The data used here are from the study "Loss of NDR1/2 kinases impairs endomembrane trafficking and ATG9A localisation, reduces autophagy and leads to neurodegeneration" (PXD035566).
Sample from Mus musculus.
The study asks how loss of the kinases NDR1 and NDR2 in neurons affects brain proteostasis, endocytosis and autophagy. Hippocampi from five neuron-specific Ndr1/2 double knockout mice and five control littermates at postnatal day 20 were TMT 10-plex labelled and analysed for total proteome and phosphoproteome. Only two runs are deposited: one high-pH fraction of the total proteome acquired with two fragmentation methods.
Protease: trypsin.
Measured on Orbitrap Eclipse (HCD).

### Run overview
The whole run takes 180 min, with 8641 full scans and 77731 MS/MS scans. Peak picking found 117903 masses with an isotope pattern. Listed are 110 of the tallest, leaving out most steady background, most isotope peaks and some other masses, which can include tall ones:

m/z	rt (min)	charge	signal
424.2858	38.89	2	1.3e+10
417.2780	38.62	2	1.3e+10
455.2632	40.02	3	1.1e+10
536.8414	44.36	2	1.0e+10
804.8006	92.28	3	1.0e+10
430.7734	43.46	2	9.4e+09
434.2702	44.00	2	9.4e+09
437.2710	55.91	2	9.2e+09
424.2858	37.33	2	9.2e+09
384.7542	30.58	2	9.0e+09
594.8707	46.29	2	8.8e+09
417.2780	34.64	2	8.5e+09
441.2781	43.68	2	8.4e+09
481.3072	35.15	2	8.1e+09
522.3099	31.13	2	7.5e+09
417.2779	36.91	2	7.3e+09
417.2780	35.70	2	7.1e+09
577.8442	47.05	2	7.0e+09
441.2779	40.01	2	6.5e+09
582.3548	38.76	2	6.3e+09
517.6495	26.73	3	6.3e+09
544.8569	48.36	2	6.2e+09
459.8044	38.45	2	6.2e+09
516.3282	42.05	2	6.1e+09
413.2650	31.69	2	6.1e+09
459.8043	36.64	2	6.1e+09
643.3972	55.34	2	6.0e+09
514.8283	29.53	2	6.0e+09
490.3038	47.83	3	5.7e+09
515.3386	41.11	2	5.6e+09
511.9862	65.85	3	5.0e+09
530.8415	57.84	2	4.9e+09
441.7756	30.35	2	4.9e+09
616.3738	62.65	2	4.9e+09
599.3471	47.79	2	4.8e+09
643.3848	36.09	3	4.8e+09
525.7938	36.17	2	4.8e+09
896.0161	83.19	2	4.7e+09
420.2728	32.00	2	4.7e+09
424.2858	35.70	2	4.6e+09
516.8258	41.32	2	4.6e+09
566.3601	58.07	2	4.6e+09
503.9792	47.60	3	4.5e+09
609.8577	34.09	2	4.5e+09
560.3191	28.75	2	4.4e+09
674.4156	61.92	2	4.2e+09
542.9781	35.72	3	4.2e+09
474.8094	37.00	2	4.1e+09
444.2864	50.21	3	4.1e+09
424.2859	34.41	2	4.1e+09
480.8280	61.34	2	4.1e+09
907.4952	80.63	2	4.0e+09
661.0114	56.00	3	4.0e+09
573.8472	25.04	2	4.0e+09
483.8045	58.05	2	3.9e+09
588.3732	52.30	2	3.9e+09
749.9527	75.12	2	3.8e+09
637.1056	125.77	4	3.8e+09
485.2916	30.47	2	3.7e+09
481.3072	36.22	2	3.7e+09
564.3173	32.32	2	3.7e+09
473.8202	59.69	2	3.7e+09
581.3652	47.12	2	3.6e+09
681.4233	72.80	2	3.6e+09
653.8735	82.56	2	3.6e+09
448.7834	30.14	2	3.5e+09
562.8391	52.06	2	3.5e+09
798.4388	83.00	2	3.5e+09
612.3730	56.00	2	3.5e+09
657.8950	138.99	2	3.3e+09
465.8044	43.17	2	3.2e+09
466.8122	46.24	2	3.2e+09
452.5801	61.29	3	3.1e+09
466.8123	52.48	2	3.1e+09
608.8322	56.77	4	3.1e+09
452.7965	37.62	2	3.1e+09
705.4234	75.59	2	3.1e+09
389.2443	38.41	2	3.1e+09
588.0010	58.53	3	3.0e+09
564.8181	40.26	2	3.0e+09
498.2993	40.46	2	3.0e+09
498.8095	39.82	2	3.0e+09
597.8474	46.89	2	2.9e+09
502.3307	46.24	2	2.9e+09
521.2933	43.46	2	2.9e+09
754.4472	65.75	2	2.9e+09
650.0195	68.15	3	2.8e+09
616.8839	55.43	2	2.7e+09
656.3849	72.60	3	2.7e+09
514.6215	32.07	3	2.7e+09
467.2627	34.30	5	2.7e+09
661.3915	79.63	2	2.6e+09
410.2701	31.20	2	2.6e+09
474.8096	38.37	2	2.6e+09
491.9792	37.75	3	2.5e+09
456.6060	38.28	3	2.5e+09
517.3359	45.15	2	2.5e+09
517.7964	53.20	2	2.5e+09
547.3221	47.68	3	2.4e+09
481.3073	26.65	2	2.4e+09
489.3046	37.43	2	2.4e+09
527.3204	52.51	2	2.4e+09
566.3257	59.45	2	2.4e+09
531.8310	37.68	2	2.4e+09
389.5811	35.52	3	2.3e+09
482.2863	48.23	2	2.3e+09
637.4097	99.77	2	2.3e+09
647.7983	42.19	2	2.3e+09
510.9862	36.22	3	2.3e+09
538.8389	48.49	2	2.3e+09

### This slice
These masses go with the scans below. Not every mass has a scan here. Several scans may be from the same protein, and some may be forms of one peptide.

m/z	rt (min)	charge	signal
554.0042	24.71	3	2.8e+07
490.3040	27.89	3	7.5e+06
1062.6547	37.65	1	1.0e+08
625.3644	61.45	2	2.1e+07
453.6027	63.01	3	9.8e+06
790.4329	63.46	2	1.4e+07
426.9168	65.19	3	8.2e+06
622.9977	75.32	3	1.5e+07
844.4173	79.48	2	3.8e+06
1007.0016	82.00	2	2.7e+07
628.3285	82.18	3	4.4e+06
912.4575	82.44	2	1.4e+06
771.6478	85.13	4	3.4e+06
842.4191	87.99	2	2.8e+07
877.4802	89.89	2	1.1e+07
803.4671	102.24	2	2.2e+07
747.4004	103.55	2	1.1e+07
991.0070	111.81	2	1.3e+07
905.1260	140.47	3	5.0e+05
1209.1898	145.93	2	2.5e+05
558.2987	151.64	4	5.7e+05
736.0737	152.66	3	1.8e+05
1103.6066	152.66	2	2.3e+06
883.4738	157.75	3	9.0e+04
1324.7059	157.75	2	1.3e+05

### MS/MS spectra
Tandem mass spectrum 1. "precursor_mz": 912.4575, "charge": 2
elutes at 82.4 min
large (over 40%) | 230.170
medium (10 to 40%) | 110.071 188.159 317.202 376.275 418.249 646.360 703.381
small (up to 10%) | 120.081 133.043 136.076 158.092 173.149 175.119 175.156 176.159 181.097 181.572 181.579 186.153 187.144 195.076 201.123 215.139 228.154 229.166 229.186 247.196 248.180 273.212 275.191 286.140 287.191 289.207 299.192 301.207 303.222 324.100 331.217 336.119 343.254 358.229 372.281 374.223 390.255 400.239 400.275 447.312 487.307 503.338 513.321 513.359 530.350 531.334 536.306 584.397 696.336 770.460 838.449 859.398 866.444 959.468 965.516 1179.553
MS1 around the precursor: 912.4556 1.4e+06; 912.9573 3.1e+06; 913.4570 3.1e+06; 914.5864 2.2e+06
Matched peaks:
376.275: y1 +K(+229.16)
536.306: y2 +C(+57.02)
696.336: y3 +C(+57.02)
859.398: y4 +Y
317.202: b1 +(+229.16)-S
418.249: b2 +T
531.334: b3 +L
646.360: b4 +D
703.381: b5 +G
866.444: b6 +Y
965.516: b7 +V
400.239: b2-H2O
513.321: b3-H2O
289.207: a1
390.255: a2
503.338: a3
838.449: a6
286.140: int(LDG)
336.119: int(DGY)
133.043: imm C(cam)
136.076: imm Y
230.170: whole tag
Top candidate: (+229.16)-STLDGYVYC(+57.02)C(+57.02)K(+229.16), 99%
Source protein: Zinc fingers and homeoboxes protein 3 (Zhx3, Q8C0Q2)

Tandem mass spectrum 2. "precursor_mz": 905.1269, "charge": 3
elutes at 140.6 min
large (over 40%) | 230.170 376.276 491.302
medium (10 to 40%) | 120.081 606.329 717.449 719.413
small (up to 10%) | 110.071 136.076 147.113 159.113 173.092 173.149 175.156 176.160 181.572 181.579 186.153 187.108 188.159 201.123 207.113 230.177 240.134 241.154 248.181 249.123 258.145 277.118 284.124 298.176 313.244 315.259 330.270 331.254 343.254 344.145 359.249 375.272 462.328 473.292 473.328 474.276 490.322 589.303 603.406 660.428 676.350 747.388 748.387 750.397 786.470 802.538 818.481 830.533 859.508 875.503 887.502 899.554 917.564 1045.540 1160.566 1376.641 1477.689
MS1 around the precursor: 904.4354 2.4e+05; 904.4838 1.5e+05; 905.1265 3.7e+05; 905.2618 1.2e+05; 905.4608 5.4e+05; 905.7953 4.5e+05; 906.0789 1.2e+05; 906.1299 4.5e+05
Matched peaks: nothing assigned
Top candidate: unidentified

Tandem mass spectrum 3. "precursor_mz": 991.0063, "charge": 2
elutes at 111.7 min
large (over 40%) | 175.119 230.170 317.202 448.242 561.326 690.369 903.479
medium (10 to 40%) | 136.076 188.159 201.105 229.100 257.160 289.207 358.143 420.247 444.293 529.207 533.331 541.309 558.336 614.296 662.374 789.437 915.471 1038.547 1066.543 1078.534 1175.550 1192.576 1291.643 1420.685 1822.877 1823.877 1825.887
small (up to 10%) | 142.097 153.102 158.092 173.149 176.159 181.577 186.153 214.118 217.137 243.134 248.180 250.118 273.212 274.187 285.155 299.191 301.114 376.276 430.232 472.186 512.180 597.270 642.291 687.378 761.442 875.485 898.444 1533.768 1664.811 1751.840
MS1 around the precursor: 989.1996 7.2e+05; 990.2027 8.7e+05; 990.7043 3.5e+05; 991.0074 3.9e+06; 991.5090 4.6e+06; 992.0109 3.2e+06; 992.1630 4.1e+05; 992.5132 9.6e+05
Matched peaks:
175.119: y1 +R
274.187: y2 +V
444.293: y4 +GI
558.336: y5 +N
687.378: y6 +E
915.471: y8 +PM
1078.534: y9 +Y
1192.576: y10 +N
1291.643: y11 +V
1420.685: y12 +E
1533.768: y13 +L
1664.811: y14 +M
317.202: b1 +(+229.16)-S
448.242: b2 +M
561.326: b3 +L
690.369: b4 +E
789.437: b5 +V
903.479: b6 +N
1066.543: b7 +Y
158.092: y1-NH3
257.160: y2-NH3
541.309: y5-NH3
898.444: y8-NH3
1175.550: y10-NH3
430.232: b2-H2O
289.207: a1
420.247: a2
533.331: a3
662.374: a4
761.442: a5
875.485: a6
1038.547: a7
201.105: int(PM-CO)
214.118: int(VN)
229.100: int(PM)
243.134: int(LE)
285.155: int(NGI)
301.114: int(ENG)
358.143: int(PME)
472.186: int(PMEN)
529.207: int(PMENG)
642.291: int(PMENGI)
136.076: imm Y
230.170: whole tag
Top candidate: (+229.16)-SMLEVNYPMENGIVR, 99%
Source protein: Actin-related protein 2 (Actr2, P61161)

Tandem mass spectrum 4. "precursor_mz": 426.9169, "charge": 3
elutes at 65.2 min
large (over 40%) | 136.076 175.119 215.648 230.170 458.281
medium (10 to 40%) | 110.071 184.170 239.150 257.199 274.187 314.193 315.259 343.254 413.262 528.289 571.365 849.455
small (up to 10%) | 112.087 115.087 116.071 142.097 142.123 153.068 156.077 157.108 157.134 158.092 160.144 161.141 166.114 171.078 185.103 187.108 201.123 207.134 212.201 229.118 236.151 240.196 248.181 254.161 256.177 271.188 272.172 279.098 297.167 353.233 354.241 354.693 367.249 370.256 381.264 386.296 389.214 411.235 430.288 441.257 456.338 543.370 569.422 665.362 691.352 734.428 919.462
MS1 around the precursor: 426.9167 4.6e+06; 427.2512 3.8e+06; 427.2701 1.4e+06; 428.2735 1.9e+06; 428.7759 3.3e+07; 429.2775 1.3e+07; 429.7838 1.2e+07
Matched peaks:
175.119: y1 +R
166.114: y2^2 +R
430.288: y3 +V
215.648: y3^2
354.693: y5^2 +YD
411.235: y6^2 +L
343.254: b1 +(+229.16)-I
458.281: b2 +D
571.365: b3 +L
734.428: b4 +Y
849.455: b5 +D
157.108: y1-H2O
158.092: y1-NH3
314.193: y2-NH3
413.262: y3-NH3
207.134: y3-NH3^2
528.289: y4-NH3
691.352: y5-NH3
919.462: y7-NH3
315.259: a1
543.370: a3
201.123: int(DL-CO)
229.118: int(DL)
256.177: int(VR)
279.098: int(YD)
112.087: imm R-NH3
136.076: imm Y
230.170: whole tag
Top candidate: (+229.16)-IDLYDVRR, 99%
Source protein: Voltage-dependent calcium channel subunit alpha-2/delta-1 (Cacna2d1, O08532) (or a close relative)

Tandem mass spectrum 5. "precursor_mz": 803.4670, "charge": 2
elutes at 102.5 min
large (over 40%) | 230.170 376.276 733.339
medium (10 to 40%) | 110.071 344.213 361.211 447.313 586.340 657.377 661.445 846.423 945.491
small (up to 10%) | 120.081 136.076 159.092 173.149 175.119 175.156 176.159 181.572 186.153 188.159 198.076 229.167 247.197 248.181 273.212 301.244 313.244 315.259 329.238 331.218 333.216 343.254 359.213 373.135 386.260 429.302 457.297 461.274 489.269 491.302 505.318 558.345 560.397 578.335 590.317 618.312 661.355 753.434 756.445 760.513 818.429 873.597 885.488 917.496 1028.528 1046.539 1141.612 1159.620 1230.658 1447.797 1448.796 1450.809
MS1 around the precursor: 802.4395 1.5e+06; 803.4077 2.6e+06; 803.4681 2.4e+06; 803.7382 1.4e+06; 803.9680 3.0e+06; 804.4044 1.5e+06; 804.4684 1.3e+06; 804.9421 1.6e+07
Matched peaks:
376.276: y1 +K(+229.16)
447.313: y2 +A
560.397: y3 +L
661.445: y4 +T
760.513: y5 +V
873.597: y6 +L
361.211: b1 +(+229.16)-M
489.269: b2 +Q
618.312: b3 +E
733.339: b4 +D
846.423: b5 +L
945.491: b6 +V
1046.539: b7 +T
1159.620: b8 +L
1230.658: b9 +A
429.302: y2-H2O
1028.528: b7-H2O
1141.612: b8-H2O
333.216: a1
461.274: a2
590.317: a3
818.429: a5
917.496: a6
373.135: int(QED)
230.170: whole tag
Top candidate: (+229.16)-MQEDLVTLAK(+229.16), 99%
Source protein: Voltage-dependent calcium channel subunit alpha-2/delta-1 (Cacna2d1, O08532)

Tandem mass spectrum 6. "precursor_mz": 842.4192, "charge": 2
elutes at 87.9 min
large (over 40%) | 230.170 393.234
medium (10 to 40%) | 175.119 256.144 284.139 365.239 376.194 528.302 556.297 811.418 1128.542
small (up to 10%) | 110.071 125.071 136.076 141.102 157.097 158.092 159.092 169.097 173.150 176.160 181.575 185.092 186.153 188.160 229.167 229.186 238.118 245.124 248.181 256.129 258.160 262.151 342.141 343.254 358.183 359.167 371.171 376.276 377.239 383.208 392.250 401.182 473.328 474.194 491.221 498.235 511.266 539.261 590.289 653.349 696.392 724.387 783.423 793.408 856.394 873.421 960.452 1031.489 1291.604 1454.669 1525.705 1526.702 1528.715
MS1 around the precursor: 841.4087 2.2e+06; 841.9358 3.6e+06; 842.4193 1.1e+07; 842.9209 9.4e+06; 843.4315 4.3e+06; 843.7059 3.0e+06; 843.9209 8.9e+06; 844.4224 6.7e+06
Matched peaks:
175.119: y1 +R
262.151: y2 +S
376.194: y3 +N
491.221: y4 +D
590.289: y5 +V
873.421: y7 +PW
960.452: y8 +S
1031.489: y9 +A
1128.542: y10 +P
1291.604: y11 +Y
393.234: b1 +(+229.16)-Y
556.297: b2 +Y
653.349: b3 +P
724.387: b4 +A
811.418: b5 +S
158.092: y1-NH3
245.124: y2-NH3
358.183: y3-H2O
359.167: y3-NH3
474.194: y4-NH3
856.394: y7-NH3
793.408: b5-H2O
365.239: a1
528.302: a2
696.392: a4
783.423: a5
141.102: int(PA-CO)
157.097: int(SP-CO)
169.097: int(PA)
185.092: int(SP)
238.118: int(PAS-H2O)
256.129: int(PAS)
256.144: int(PW-CO)
284.139: int(PW)
371.171: int(SPW)
383.208: int(PWV)
401.182: int(WVD)
498.235: int(PWVD)
539.261: int(PASPW)
136.076: imm Y
159.092: imm W
230.170: whole tag
Top candidate: (+229.16)-YYPASPWVDNSR, 99%
Source protein: Voltage-dependent calcium channel subunit alpha-2/delta-1 (Cacna2d1, O08532)

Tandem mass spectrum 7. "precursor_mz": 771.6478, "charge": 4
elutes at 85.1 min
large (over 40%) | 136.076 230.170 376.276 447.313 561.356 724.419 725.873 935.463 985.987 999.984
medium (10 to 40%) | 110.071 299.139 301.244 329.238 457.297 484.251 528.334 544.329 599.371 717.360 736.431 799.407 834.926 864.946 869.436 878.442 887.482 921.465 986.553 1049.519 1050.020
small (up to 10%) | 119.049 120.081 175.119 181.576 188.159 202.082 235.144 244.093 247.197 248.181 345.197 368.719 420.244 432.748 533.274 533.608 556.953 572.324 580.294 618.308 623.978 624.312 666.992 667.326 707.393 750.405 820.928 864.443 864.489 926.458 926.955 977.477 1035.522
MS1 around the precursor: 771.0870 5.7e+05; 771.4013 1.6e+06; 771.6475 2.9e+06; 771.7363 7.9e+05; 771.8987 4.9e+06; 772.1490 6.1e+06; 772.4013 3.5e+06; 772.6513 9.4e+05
Matched peaks:
376.276: y1 +K(+229.16)
447.313: y2 +A
561.356: y3 +N
724.419: y4 +Y
887.482: y5 +Y
986.553: y6 +V
329.238: b1 +(+229.16)-V
457.297: b2 +Q
528.334: b3 +A
599.371: b4 +A
736.431: b5 +H
368.719: b5^2
864.489: b6 +Q
432.748: b6^2
725.873: b10^2
484.251: b10^3
799.407: b11^2 +F
533.274: b11^3
834.926: b12^2 +A
556.953: b12^3
878.442: b13^2 +S
935.463: b14^2 +N
623.978: b14^3
999.984: b15^2 +E
666.992: b15^3
1049.519: b16^2 +V
544.329: y3-NH3
707.393: y4-NH3
717.360: b10-NH3^2
869.436: b13-H2O^2
926.458: b14-H2O^2
926.955: b14-NH3^2
301.244: a1
202.082: int(SN)
244.093: int(NE)
110.071: imm H
120.081: imm F
136.076: imm Y
230.170: whole tag
533.608: b11^3+i
624.312: b14^3+i
667.326: b15^3+i
1050.020: b16^2+i
Top candidate: (+229.16)-VQAAHQWREDFASNEVVYYNAK(+229.16), 99%
Source protein: Voltage-dependent calcium channel subunit alpha-2/delta-1 (Cacna2d1, O08532)

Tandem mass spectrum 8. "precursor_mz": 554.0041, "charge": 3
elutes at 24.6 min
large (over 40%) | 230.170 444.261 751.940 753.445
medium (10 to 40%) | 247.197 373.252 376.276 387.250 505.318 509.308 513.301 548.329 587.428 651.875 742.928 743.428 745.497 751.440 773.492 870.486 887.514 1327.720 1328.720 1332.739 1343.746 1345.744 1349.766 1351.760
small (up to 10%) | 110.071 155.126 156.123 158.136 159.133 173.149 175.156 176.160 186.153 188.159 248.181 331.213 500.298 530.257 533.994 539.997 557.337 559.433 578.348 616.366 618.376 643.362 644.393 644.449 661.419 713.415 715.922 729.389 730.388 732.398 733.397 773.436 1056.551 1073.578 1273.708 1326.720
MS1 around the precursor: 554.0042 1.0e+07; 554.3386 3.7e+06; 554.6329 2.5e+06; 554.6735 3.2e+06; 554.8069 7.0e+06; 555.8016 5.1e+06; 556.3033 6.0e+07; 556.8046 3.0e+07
Matched peaks:
376.276: y1 +K(+229.16)
505.318: y2 +E
661.419: y3 +R
331.213: y3^2
887.514: y5 +PE
444.261: y5^2
1073.578: y7 +GE
587.428: b1 +(+229.16)-K(+229.16)
644.449: b2 +G
773.492: b3 +E
387.250: b3^2
500.298: b5^2 +PE
578.348: b6^2 +R
644.393: y3-NH3
773.436: y4-NH3
870.486: y5-NH3
1056.551: y7-NH3
559.433: a1
745.497: a3
548.329: precursor-NH3^3
230.170: whole tag
Top candidate: (+229.16)-K(+229.16)GEPEREK(+229.16), 80%; none of these, 20%

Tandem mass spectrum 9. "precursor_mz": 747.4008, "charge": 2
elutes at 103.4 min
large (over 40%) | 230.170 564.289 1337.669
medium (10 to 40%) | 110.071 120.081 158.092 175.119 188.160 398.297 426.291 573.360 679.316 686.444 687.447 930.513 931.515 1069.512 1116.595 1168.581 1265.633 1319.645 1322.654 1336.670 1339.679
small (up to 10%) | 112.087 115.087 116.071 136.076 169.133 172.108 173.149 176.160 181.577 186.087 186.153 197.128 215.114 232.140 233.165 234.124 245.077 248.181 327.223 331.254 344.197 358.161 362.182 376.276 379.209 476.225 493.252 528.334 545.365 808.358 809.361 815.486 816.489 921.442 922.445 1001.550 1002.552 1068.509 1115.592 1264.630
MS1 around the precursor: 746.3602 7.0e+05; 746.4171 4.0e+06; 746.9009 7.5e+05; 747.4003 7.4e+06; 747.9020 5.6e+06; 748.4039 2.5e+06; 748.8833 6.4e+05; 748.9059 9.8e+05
Matched peaks:
175.119: y1 +R
232.140: y2 +G
379.209: y3 +F
493.252: y4 +N
564.289: y5 +A
679.316: y6 +D
808.358: y7 +E
921.442: y8 +I
1068.509: y9 +F
327.223: b1 +(+229.16)-P
426.291: b2 +V
573.360: b3 +F
686.444: b4 +I
815.486: b5 +E
930.513: b6 +D
1001.550: b7 +A
1115.592: b8 +N
158.092: y1-NH3
215.114: y2-NH3
362.182: y3-NH3
476.225: y4-NH3
398.297: a2
545.365: a3
186.087: int(AN)
245.077: int(ED)
358.161: int(IED)
112.087: imm R-NH3
120.081: imm F
230.170: whole tag
Top candidate: (+229.16)-PVFIEDANFGR, 99%
Source protein: Voltage-dependent calcium channel subunit alpha-2/delta-1 (Cacna2d1, O08532)

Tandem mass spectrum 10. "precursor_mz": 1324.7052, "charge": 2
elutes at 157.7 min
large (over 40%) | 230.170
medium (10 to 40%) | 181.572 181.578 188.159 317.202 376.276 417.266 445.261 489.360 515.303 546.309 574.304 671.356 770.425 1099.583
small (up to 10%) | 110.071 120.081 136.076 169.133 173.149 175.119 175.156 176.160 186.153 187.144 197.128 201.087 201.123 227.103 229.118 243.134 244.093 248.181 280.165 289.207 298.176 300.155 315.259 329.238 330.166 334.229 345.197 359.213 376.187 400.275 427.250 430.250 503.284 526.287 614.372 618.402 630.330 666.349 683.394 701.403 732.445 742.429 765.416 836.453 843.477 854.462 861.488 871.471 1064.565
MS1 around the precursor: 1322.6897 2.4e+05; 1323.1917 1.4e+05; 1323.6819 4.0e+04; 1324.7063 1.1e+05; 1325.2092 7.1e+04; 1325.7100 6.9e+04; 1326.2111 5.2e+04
Matched peaks:
376.276: y1 +K(+229.16)
489.360: y2 +I
618.402: y3 +E
732.445: y4 +N
861.488: y5 +E
317.202: b1 +(+229.16)-S
445.261: b2 +Q
574.304: b3 +E
671.356: b4 +P
770.425: b5 +V
871.471: b6 +T
1099.583: b8 +LD
843.477: y5-H2O
427.250: b2-H2O
289.207: a1
417.266: a2
546.309: a3
742.429: a5
169.133: int(PV-CO)
197.128: int(PV)
201.087: int(AE)
201.123: int(VT)
227.103: int(EP)
229.118: int(LD)
243.134: int(EL)
244.093: int(EN)
280.165: int(PVT-H2O)
298.176: int(PVT)
300.155: int(LDA)
330.166: int(TLD)
376.187: int(LDF)
526.287: int(PVTLD)
120.081: imm F
230.170: whole tag
Top candidate: (+229.16)-SQEPVTLDFLDAELENEIK(+229.16), 99%
Source protein: Voltage-dependent calcium channel subunit alpha-2/delta-1 (Cacna2d1, O08532)

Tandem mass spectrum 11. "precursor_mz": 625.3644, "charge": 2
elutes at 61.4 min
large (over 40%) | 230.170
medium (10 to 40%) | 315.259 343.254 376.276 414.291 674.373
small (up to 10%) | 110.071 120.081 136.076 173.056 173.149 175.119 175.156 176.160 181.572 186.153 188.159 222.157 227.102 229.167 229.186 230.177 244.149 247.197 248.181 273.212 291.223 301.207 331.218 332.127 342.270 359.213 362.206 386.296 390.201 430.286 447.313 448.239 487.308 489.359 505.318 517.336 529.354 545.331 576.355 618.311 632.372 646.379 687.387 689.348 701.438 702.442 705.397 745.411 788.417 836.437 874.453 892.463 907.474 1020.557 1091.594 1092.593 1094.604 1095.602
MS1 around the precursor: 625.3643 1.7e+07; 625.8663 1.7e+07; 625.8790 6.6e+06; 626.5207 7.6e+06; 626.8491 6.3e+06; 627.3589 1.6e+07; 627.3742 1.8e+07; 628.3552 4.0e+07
Matched peaks:
376.276: y1 +K(+229.16)
505.318: y2 +E
576.355: y3 +A
705.397: y4 +E
836.437: y5 +M
907.474: y6 +A
343.254: b1 +(+229.16)-L
414.291: b2 +A
545.331: b3 +M
674.373: b4 +E
745.411: b5 +A
874.453: b6 +E
487.308: y2-H2O
687.387: y4-H2O
315.259: a1
386.296: a2
517.336: a3
646.379: a4
332.127: int(AME)
230.170: whole tag
Top candidate: (+229.16)-LAMEAEK(+229.16), 99%
Source protein: Voltage-dependent calcium channel subunit alpha-2/delta-1 (Cacna2d1, O08532)
Another precursor seems to contribute: (+229.16)-C(+57.02)LDAVVSTR (2+, m/z 625.34): y1 175.119, b3 618.311, y6 632.372, b4 689.348, b5 788.417

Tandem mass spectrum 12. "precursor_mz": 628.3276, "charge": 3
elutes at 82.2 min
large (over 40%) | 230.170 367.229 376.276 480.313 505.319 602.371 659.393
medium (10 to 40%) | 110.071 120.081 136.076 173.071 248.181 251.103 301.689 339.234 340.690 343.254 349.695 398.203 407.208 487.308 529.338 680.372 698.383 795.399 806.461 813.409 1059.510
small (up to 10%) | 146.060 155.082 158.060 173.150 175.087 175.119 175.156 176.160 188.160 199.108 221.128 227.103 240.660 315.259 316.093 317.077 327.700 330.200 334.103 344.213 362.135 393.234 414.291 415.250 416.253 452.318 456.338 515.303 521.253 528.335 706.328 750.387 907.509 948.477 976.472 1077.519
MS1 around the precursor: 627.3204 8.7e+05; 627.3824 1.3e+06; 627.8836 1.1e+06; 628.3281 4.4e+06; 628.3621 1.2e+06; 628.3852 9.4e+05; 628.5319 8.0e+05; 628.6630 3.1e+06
Matched peaks:
376.276: y1 +K(+229.16)
505.319: y2 +E
602.371: y3 +P
301.689: y3^2
659.393: y4 +G
330.200: y4^2
806.461: y5 +F
907.509: y6 +T
367.229: b1 +(+229.16)-H
480.313: b2 +L
240.660: b2^2
698.383: b3 +W(+31.99)
349.695: b3^2
813.409: b4 +D
407.208: b4^2
976.472: b5 +Y
1077.519: b6 +T
487.308: y2-H2O
680.372: b3-H2O
340.690: b3-H2O^2
795.399: b4-H2O
398.203: b4-H2O^2
1059.510: b6-H2O
339.234: a1
452.318: a2
948.477: a5
155.082: int(GP)
199.108: int(PE-CO)
227.103: int(PE)
334.103: int(W(+31.99)D)
110.071: imm H
120.081: imm F
136.076: imm Y
230.170: whole tag
Top candidate: (+229.16)-HLW(+31.99)DYTFGPEK(+229.16), 90%
Source protein: Actin-related protein 2 (Actr2, P61161)

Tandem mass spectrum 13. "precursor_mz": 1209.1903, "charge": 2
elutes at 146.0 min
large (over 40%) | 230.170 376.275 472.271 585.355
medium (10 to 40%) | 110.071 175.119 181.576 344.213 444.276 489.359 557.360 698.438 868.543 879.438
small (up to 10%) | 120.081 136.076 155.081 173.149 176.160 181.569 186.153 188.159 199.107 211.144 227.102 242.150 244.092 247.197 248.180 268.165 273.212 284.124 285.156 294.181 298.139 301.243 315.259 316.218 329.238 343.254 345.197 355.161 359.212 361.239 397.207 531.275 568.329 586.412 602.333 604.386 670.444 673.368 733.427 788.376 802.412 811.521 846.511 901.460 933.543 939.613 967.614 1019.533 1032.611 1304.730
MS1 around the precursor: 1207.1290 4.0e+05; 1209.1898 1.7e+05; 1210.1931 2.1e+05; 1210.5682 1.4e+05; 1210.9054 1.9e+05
Matched peaks:
376.275: y1 +K(+229.16)
489.359: y2 +I
604.386: y3 +D
733.427: y4 +E
846.511: y5 +L
933.543: y6 +S
1032.611: y7 +V
344.213: b1 +(+229.16)-N
472.271: b2 +Q
585.355: b3 +L
698.438: b4 +I
811.521: b5 +L
868.543: b6 +G
967.614: b7 +V
568.329: b3-NH3
316.218: a1
444.276: a2
557.360: a3
670.444: a4
939.613: a7
242.150: int(QL)
230.170: whole tag
Top candidate: (+229.16)-NQLILGVM(+15.99)GVDVSLEDIK(+229.16), 99%
Source protein: Voltage-dependent calcium channel subunit alpha-2/delta-1 (Cacna2d1, O08532)

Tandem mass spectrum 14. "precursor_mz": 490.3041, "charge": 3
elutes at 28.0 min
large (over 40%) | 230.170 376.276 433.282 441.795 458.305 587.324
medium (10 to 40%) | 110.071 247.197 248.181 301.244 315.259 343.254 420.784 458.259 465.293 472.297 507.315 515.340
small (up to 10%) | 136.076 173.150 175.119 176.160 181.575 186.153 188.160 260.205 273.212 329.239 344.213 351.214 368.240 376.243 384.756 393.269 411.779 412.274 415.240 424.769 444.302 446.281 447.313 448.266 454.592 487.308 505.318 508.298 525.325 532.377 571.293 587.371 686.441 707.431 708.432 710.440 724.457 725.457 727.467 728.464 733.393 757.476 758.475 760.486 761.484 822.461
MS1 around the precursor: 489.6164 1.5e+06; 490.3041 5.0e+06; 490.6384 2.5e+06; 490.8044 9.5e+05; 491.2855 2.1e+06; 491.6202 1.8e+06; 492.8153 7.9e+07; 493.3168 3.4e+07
Matched peaks:
376.276: y1 +K(+229.16)
532.377: y2 +R
393.269: y4^2 +PR
441.795: y5^2 +P
343.254: b1 +(+229.16)-I
472.297: b2 +E
587.324: b3 +D
384.756: y4-NH3^2
433.282: y5-NH3^2
315.259: a1
444.302: a2
351.214: int(PPR)
507.315: int(PPRR)
230.170: whole tag
Top candidate: (+229.16)-IEDPPRRK(+229.16), 99%
Source protein: Actin-related protein 2 (Actr2, P61161)

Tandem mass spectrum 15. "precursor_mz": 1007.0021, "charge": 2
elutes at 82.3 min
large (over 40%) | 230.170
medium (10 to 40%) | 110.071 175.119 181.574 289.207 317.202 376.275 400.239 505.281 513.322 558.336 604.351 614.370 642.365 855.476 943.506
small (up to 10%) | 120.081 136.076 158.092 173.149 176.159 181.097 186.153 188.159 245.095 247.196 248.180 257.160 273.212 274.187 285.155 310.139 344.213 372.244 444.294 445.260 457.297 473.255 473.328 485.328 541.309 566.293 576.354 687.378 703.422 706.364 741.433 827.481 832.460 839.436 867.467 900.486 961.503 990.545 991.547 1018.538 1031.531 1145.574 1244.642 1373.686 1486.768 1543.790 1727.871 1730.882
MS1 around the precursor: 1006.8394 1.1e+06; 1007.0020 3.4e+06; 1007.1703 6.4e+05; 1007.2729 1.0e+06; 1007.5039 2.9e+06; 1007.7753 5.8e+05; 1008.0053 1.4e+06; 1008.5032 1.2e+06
Against scan 3, the neutral mass is about 31.99 Da heavier. The peaks in common include that scan's b1, y1, y2, y4, y5 and y6.
Matched peaks:
175.119: y1 +R
274.187: y2 +V
444.294: y4 +GI
558.336: y5 +N
687.378: y6 +E
317.202: b1 +(+229.16)-S
706.364: b4 +M(+15.99)LE
158.092: y1-NH3
257.160: y2-NH3
541.309: y5-NH3
867.467: y8-CH4SO
400.239: b2-CH4SO
513.322: b3-CH4SO
642.365: b4-CH4SO
741.433: b5-CH4SO
855.476: b6-CH4SO
1018.538: b7-CH4SO
289.207: a1
136.076: imm Y
230.170: whole tag
Top candidate: (+229.16)-SM(+15.99)LEVNYPM(+15.99)ENGIVR, 99%
Source protein: Actin-related protein 2 (Actr2, P61161)

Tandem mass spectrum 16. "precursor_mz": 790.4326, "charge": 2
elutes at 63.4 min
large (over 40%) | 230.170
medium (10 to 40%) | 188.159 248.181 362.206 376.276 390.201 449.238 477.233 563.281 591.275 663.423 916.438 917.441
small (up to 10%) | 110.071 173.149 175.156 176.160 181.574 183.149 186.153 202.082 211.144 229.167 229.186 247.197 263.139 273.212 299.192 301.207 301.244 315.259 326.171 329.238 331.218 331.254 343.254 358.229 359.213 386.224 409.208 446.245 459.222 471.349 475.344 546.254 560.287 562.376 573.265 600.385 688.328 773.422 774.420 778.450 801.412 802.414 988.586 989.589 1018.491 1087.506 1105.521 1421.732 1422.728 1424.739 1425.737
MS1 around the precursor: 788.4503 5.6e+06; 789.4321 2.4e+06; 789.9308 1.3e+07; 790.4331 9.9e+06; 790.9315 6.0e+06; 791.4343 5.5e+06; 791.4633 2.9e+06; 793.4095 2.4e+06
Matched peaks: nothing assigned
Top candidate: no peptide assigned
Part of the spectrum fits: (+229.16)-C(+57.02)SNPLDTSVK(+229.16) (2+, m/z 789.93): y1 376.276, y2 475.344, b2 477.233, y3 562.376, b3 591.275, y4 663.423, b4 688.328, y5 778.450, b5 801.412, b6 916.438, y7 988.586

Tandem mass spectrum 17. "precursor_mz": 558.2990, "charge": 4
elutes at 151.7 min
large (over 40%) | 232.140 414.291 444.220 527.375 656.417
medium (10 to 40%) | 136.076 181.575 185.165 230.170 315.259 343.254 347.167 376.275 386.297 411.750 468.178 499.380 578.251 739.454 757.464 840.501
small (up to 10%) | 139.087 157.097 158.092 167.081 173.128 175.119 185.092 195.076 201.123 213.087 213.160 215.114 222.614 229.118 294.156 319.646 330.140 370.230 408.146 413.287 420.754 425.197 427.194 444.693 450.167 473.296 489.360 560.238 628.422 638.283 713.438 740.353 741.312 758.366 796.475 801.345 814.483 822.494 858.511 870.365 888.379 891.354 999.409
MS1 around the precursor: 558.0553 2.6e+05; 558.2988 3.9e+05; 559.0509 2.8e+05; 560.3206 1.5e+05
Matched peaks: nothing assigned
Top candidate: unassigned

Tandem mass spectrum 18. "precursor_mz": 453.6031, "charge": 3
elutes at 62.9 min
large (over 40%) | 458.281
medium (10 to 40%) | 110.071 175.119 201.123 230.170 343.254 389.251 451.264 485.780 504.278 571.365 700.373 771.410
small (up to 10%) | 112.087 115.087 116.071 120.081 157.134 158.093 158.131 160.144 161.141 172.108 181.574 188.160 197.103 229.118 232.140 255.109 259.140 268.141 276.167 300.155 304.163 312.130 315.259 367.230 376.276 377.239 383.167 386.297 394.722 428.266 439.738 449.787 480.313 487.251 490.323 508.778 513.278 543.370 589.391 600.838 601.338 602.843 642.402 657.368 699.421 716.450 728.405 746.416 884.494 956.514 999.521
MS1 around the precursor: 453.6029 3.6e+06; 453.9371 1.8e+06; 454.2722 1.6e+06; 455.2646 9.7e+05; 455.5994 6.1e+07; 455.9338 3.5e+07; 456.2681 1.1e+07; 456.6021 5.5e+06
Matched peaks:
175.119: y1 +R
276.167: y2 +T
389.251: y3 +I
504.278: y4 +D
394.722: y7^2 +AGR
451.264: y8^2 +I
508.778: y9^2 +D
343.254: b1 +(+229.16)-L
458.281: b2 +D
571.365: b3 +I
642.402: b4 +A
699.421: b5 +G
428.266: b6^2 +R
485.780: b7^2 +D
158.093: y1-NH3
259.140: y2-NH3
487.251: y4-NH3
700.373: y6-NH3
771.410: y7-NH3
884.494: y8-NH3
999.521: y9-NH3
315.259: a1
543.370: a3
201.123: int(DI-CO)
229.118: int(DI)
300.155: int(DIA)
112.087: imm R-NH3
230.170: whole tag
Top candidate: (+229.16)-LDIAGRDITR, 99%
Source protein: Actin-related protein 2 (Actr2, P61161)

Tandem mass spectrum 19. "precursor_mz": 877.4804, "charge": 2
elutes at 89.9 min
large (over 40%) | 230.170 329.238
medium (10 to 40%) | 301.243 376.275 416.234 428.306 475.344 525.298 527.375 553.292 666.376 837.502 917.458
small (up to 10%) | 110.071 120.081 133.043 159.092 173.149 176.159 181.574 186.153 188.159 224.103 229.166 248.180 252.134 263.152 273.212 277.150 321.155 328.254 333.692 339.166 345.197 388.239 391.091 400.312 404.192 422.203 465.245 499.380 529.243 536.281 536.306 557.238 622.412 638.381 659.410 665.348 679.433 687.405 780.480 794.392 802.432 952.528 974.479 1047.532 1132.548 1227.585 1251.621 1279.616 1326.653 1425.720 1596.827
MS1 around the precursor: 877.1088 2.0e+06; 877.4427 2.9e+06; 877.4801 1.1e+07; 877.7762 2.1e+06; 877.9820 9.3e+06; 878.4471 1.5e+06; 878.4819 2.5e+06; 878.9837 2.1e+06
Matched peaks:
376.275: y1 +K(+229.16)
475.344: y2 +V
622.412: y3 +F
679.433: y4 +G
780.480: y5 +T
837.502: y6 +G
952.528: y7 +N(+0.98)
1227.585: y9 +C(+57.02)D
1326.653: y10 +V
1425.720: y11 +V
329.238: b1 +(+229.16)-V
428.306: b2 +V
527.375: b3 +V
687.405: b4 +C(+57.02)
802.432: b5 +D
917.458: b6 +N(+0.98)
974.479: b7 +G
1132.548: b9 +TG
1279.616: b10 +F
301.243: a1
400.312: a2
499.380: a3
659.410: a4
1251.621: a10
391.091: int(C(+57.02)DN(+0.98))
120.081: imm F
133.043: imm C(cam)
230.170: whole tag
Top candidate: (+229.16)-VVVC(+57.02)DN(+0.98)GTGFVK(+229.16), 99%
Source protein: Actin-related protein 2 (Actr2, P61161)

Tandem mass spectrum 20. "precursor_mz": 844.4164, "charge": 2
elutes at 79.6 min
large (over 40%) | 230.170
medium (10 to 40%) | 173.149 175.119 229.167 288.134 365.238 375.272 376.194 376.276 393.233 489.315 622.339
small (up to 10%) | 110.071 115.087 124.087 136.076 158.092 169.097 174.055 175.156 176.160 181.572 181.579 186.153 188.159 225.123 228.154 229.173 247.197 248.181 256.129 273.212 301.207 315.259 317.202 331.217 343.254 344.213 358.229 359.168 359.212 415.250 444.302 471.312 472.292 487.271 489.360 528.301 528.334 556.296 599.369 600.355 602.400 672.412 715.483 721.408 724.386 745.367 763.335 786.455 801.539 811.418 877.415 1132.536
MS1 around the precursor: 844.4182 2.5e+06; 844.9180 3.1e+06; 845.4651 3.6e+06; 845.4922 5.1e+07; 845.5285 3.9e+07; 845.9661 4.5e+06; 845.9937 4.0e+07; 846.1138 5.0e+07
Against scan 6, this peptide measures about 3.99 Da heavier. The peaks in common include scan 6's b1, b2, b4, b5, y1 and y3. Moved by the same mass: that scan's y7 to 877.415, y10 to 1132.536.
Matched peaks:
175.119: y1 +R
376.194: y3 +NS
877.415: y7
1132.536: y10 +PAS
393.233: b1 +(+229.16)-Y
556.296: b2 +Y
724.386: b4 +PA
811.418: b5 +S
158.092: y1-NH3
359.168: y3-NH3
763.335: y6-NH3
365.238: a1
528.301: a2
256.129: int(PAS)
136.076: imm Y
230.170: whole tag
Top candidate: (+229.16)-YYPASPW(+3.99)VDNSR, 85%; none of these, 15%
Source protein: Voltage-dependent calcium channel subunit alpha-2/delta-1 (Cacna2d1, O08532)

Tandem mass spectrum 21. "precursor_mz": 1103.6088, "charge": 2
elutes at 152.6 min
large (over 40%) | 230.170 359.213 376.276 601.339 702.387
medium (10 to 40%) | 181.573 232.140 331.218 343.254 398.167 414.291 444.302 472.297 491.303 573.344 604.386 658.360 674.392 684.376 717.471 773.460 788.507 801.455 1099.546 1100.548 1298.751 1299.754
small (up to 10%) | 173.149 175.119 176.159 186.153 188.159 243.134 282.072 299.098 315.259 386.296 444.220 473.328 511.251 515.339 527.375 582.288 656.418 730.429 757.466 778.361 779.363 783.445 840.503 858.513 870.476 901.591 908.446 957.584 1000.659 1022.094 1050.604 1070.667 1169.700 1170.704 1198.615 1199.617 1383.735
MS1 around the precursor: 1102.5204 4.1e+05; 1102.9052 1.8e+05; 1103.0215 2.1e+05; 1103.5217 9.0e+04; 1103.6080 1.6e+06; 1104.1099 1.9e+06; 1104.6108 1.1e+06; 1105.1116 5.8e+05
Matched peaks:
175.119: y1 +R
232.140: y2 +G
444.220: y4 +PD
908.446: y8
343.254: b1 +(+229.16)-L
414.291: b2 +A
527.375: b3 +L
656.418: b4 +E
757.466: b5 +T
858.513: b6 +T
957.584: b7 +V
1070.667: b8 +L
840.503: b6-H2O
315.259: a1
386.296: a2
230.170: whole tag
Top candidate: (+229.16)-LALETTVLVESYTLPDGR, 99%
Source protein: Actin-related protein 2 (Actr2, P61161)

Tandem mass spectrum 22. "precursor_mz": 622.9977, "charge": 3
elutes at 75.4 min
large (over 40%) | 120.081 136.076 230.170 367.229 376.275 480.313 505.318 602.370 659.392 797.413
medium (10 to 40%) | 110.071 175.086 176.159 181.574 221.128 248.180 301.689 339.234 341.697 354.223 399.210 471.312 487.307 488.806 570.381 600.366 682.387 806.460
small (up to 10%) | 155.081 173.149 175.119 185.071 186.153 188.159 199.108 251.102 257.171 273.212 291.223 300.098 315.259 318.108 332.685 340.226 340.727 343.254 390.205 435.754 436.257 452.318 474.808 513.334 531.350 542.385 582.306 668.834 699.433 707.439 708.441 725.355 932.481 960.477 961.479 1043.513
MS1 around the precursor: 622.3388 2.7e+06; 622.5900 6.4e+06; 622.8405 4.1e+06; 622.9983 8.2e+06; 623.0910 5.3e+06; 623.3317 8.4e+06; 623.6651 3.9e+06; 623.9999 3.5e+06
Relative to scan 12, the neutral mass is about 15.99 Da lighter. The peaks in common include that scan's b1, b2, y1, y2, y3, y3^2, y4 and y5. Shifted by that mass, divided by the ion's charge: scan 12's b3 to 682.387, b3^2 to 341.697, b4 to 797.413, b4^2 to 399.210, b5 to 960.477.
Matched peaks:
376.275: y1 +K(+229.16)
505.318: y2 +E
602.370: y3 +P
301.689: y3^2
659.392: y4 +G
806.460: y5 +F
367.229: b1 +(+229.16)-H
480.313: b2 +L
682.387: b3 +W(+15.99)
341.697: b3^2
797.413: b4 +D
399.210: b4^2
960.477: b5 +Y
487.307: y2-H2O
390.205: b4-H2O^2
1043.513: b6-H2O
339.234: a1
452.318: a2
932.481: a5
155.081: int(GP)
318.108: int(W(+15.99)D)
110.071: imm H
120.081: imm F
136.076: imm Y
230.170: whole tag
961.479: b5+i
Top candidate: (+229.16)-HLW(+15.99)DYTFGPEK(+229.16), 90%
Source protein: Actin-related protein 2 (Actr2, P61161)

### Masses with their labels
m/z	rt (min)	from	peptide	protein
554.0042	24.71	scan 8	(+229.16)-K(+229.16)GEPEREK(+229.16) (uncertain)	-
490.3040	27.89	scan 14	(+229.16)-IEDPPRRK(+229.16)	Actr2
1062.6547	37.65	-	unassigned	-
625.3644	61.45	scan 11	(+229.16)-LAMEAEK(+229.16)	Cacna2d1
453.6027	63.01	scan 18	(+229.16)-LDIAGRDITR	Actr2
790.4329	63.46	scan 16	unassigned	-
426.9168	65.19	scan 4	(+229.16)-IDLYDVRR	Cacna2d1 (or a close relative)
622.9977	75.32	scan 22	(+229.16)-HLW(+15.99)DYTFGPEK(+229.16)	Actr2
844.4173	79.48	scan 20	(+229.16)-YYPASPW(+3.99)VDNSR	Cacna2d1
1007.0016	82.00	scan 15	(+229.16)-SM(+15.99)LEVNYPM(+15.99)ENGIVR	Actr2
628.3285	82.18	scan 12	(+229.16)-HLW(+31.99)DYTFGPEK(+229.16)	Actr2
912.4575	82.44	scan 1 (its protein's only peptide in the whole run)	(+229.16)-STLDGYVYC(+57.02)C(+57.02)K(+229.16)	Zhx3 (rests on one peptide)
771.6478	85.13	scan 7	(+229.16)-VQAAHQWREDFASNEVVYYNAK(+229.16)	Cacna2d1
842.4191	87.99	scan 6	(+229.16)-YYPASPWVDNSR	Cacna2d1
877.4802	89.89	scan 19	(+229.16)-VVVC(+57.02)DN(+0.98)GTGFVK(+229.16)	Actr2
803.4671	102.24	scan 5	(+229.16)-MQEDLVTLAK(+229.16)	Cacna2d1
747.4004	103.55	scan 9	(+229.16)-PVFIEDANFGR	Cacna2d1
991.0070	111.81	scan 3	(+229.16)-SMLEVNYPMENGIVR	Actr2
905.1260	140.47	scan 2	unassigned	-
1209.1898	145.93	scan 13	(+229.16)-NQLILGVM(+15.99)GVDVSLEDIK(+229.16)	Cacna2d1
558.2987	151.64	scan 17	unassigned	-
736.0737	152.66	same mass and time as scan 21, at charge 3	(+229.16)-LALETTVLVESYTLPDGR	Actr2
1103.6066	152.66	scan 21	(+229.16)-LALETTVLVESYTLPDGR	Actr2
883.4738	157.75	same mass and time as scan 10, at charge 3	(+229.16)-SQEPVTLDFLDAELENEIK(+229.16)	Cacna2d1
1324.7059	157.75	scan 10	(+229.16)-SQEPVTLDFLDAELENEIK(+229.16)	Cacna2d1

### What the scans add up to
- Scans 3, 12, 14, 15, 18, 19, 21 and 22: 6 peptides of Actin-related protein 2 (Actr2, P61161). These scans cover residues 8-19, 66-80, 87-97, 182-191, 233-250 and 344-351 of its 394 residues.
- Scans 4, 5, 6, 7, 9, 10, 11, 13 and 20: 8 peptides of Voltage-dependent calcium channel subunit alpha-2/delta-1 (Cacna2d1, O08532). These scans cover residues 40-49, 100-128, 147-157, 217-228, 233-240, 481-498 and 553-571 of its 1103 residues. 1 of the peptides could also come from a close relative.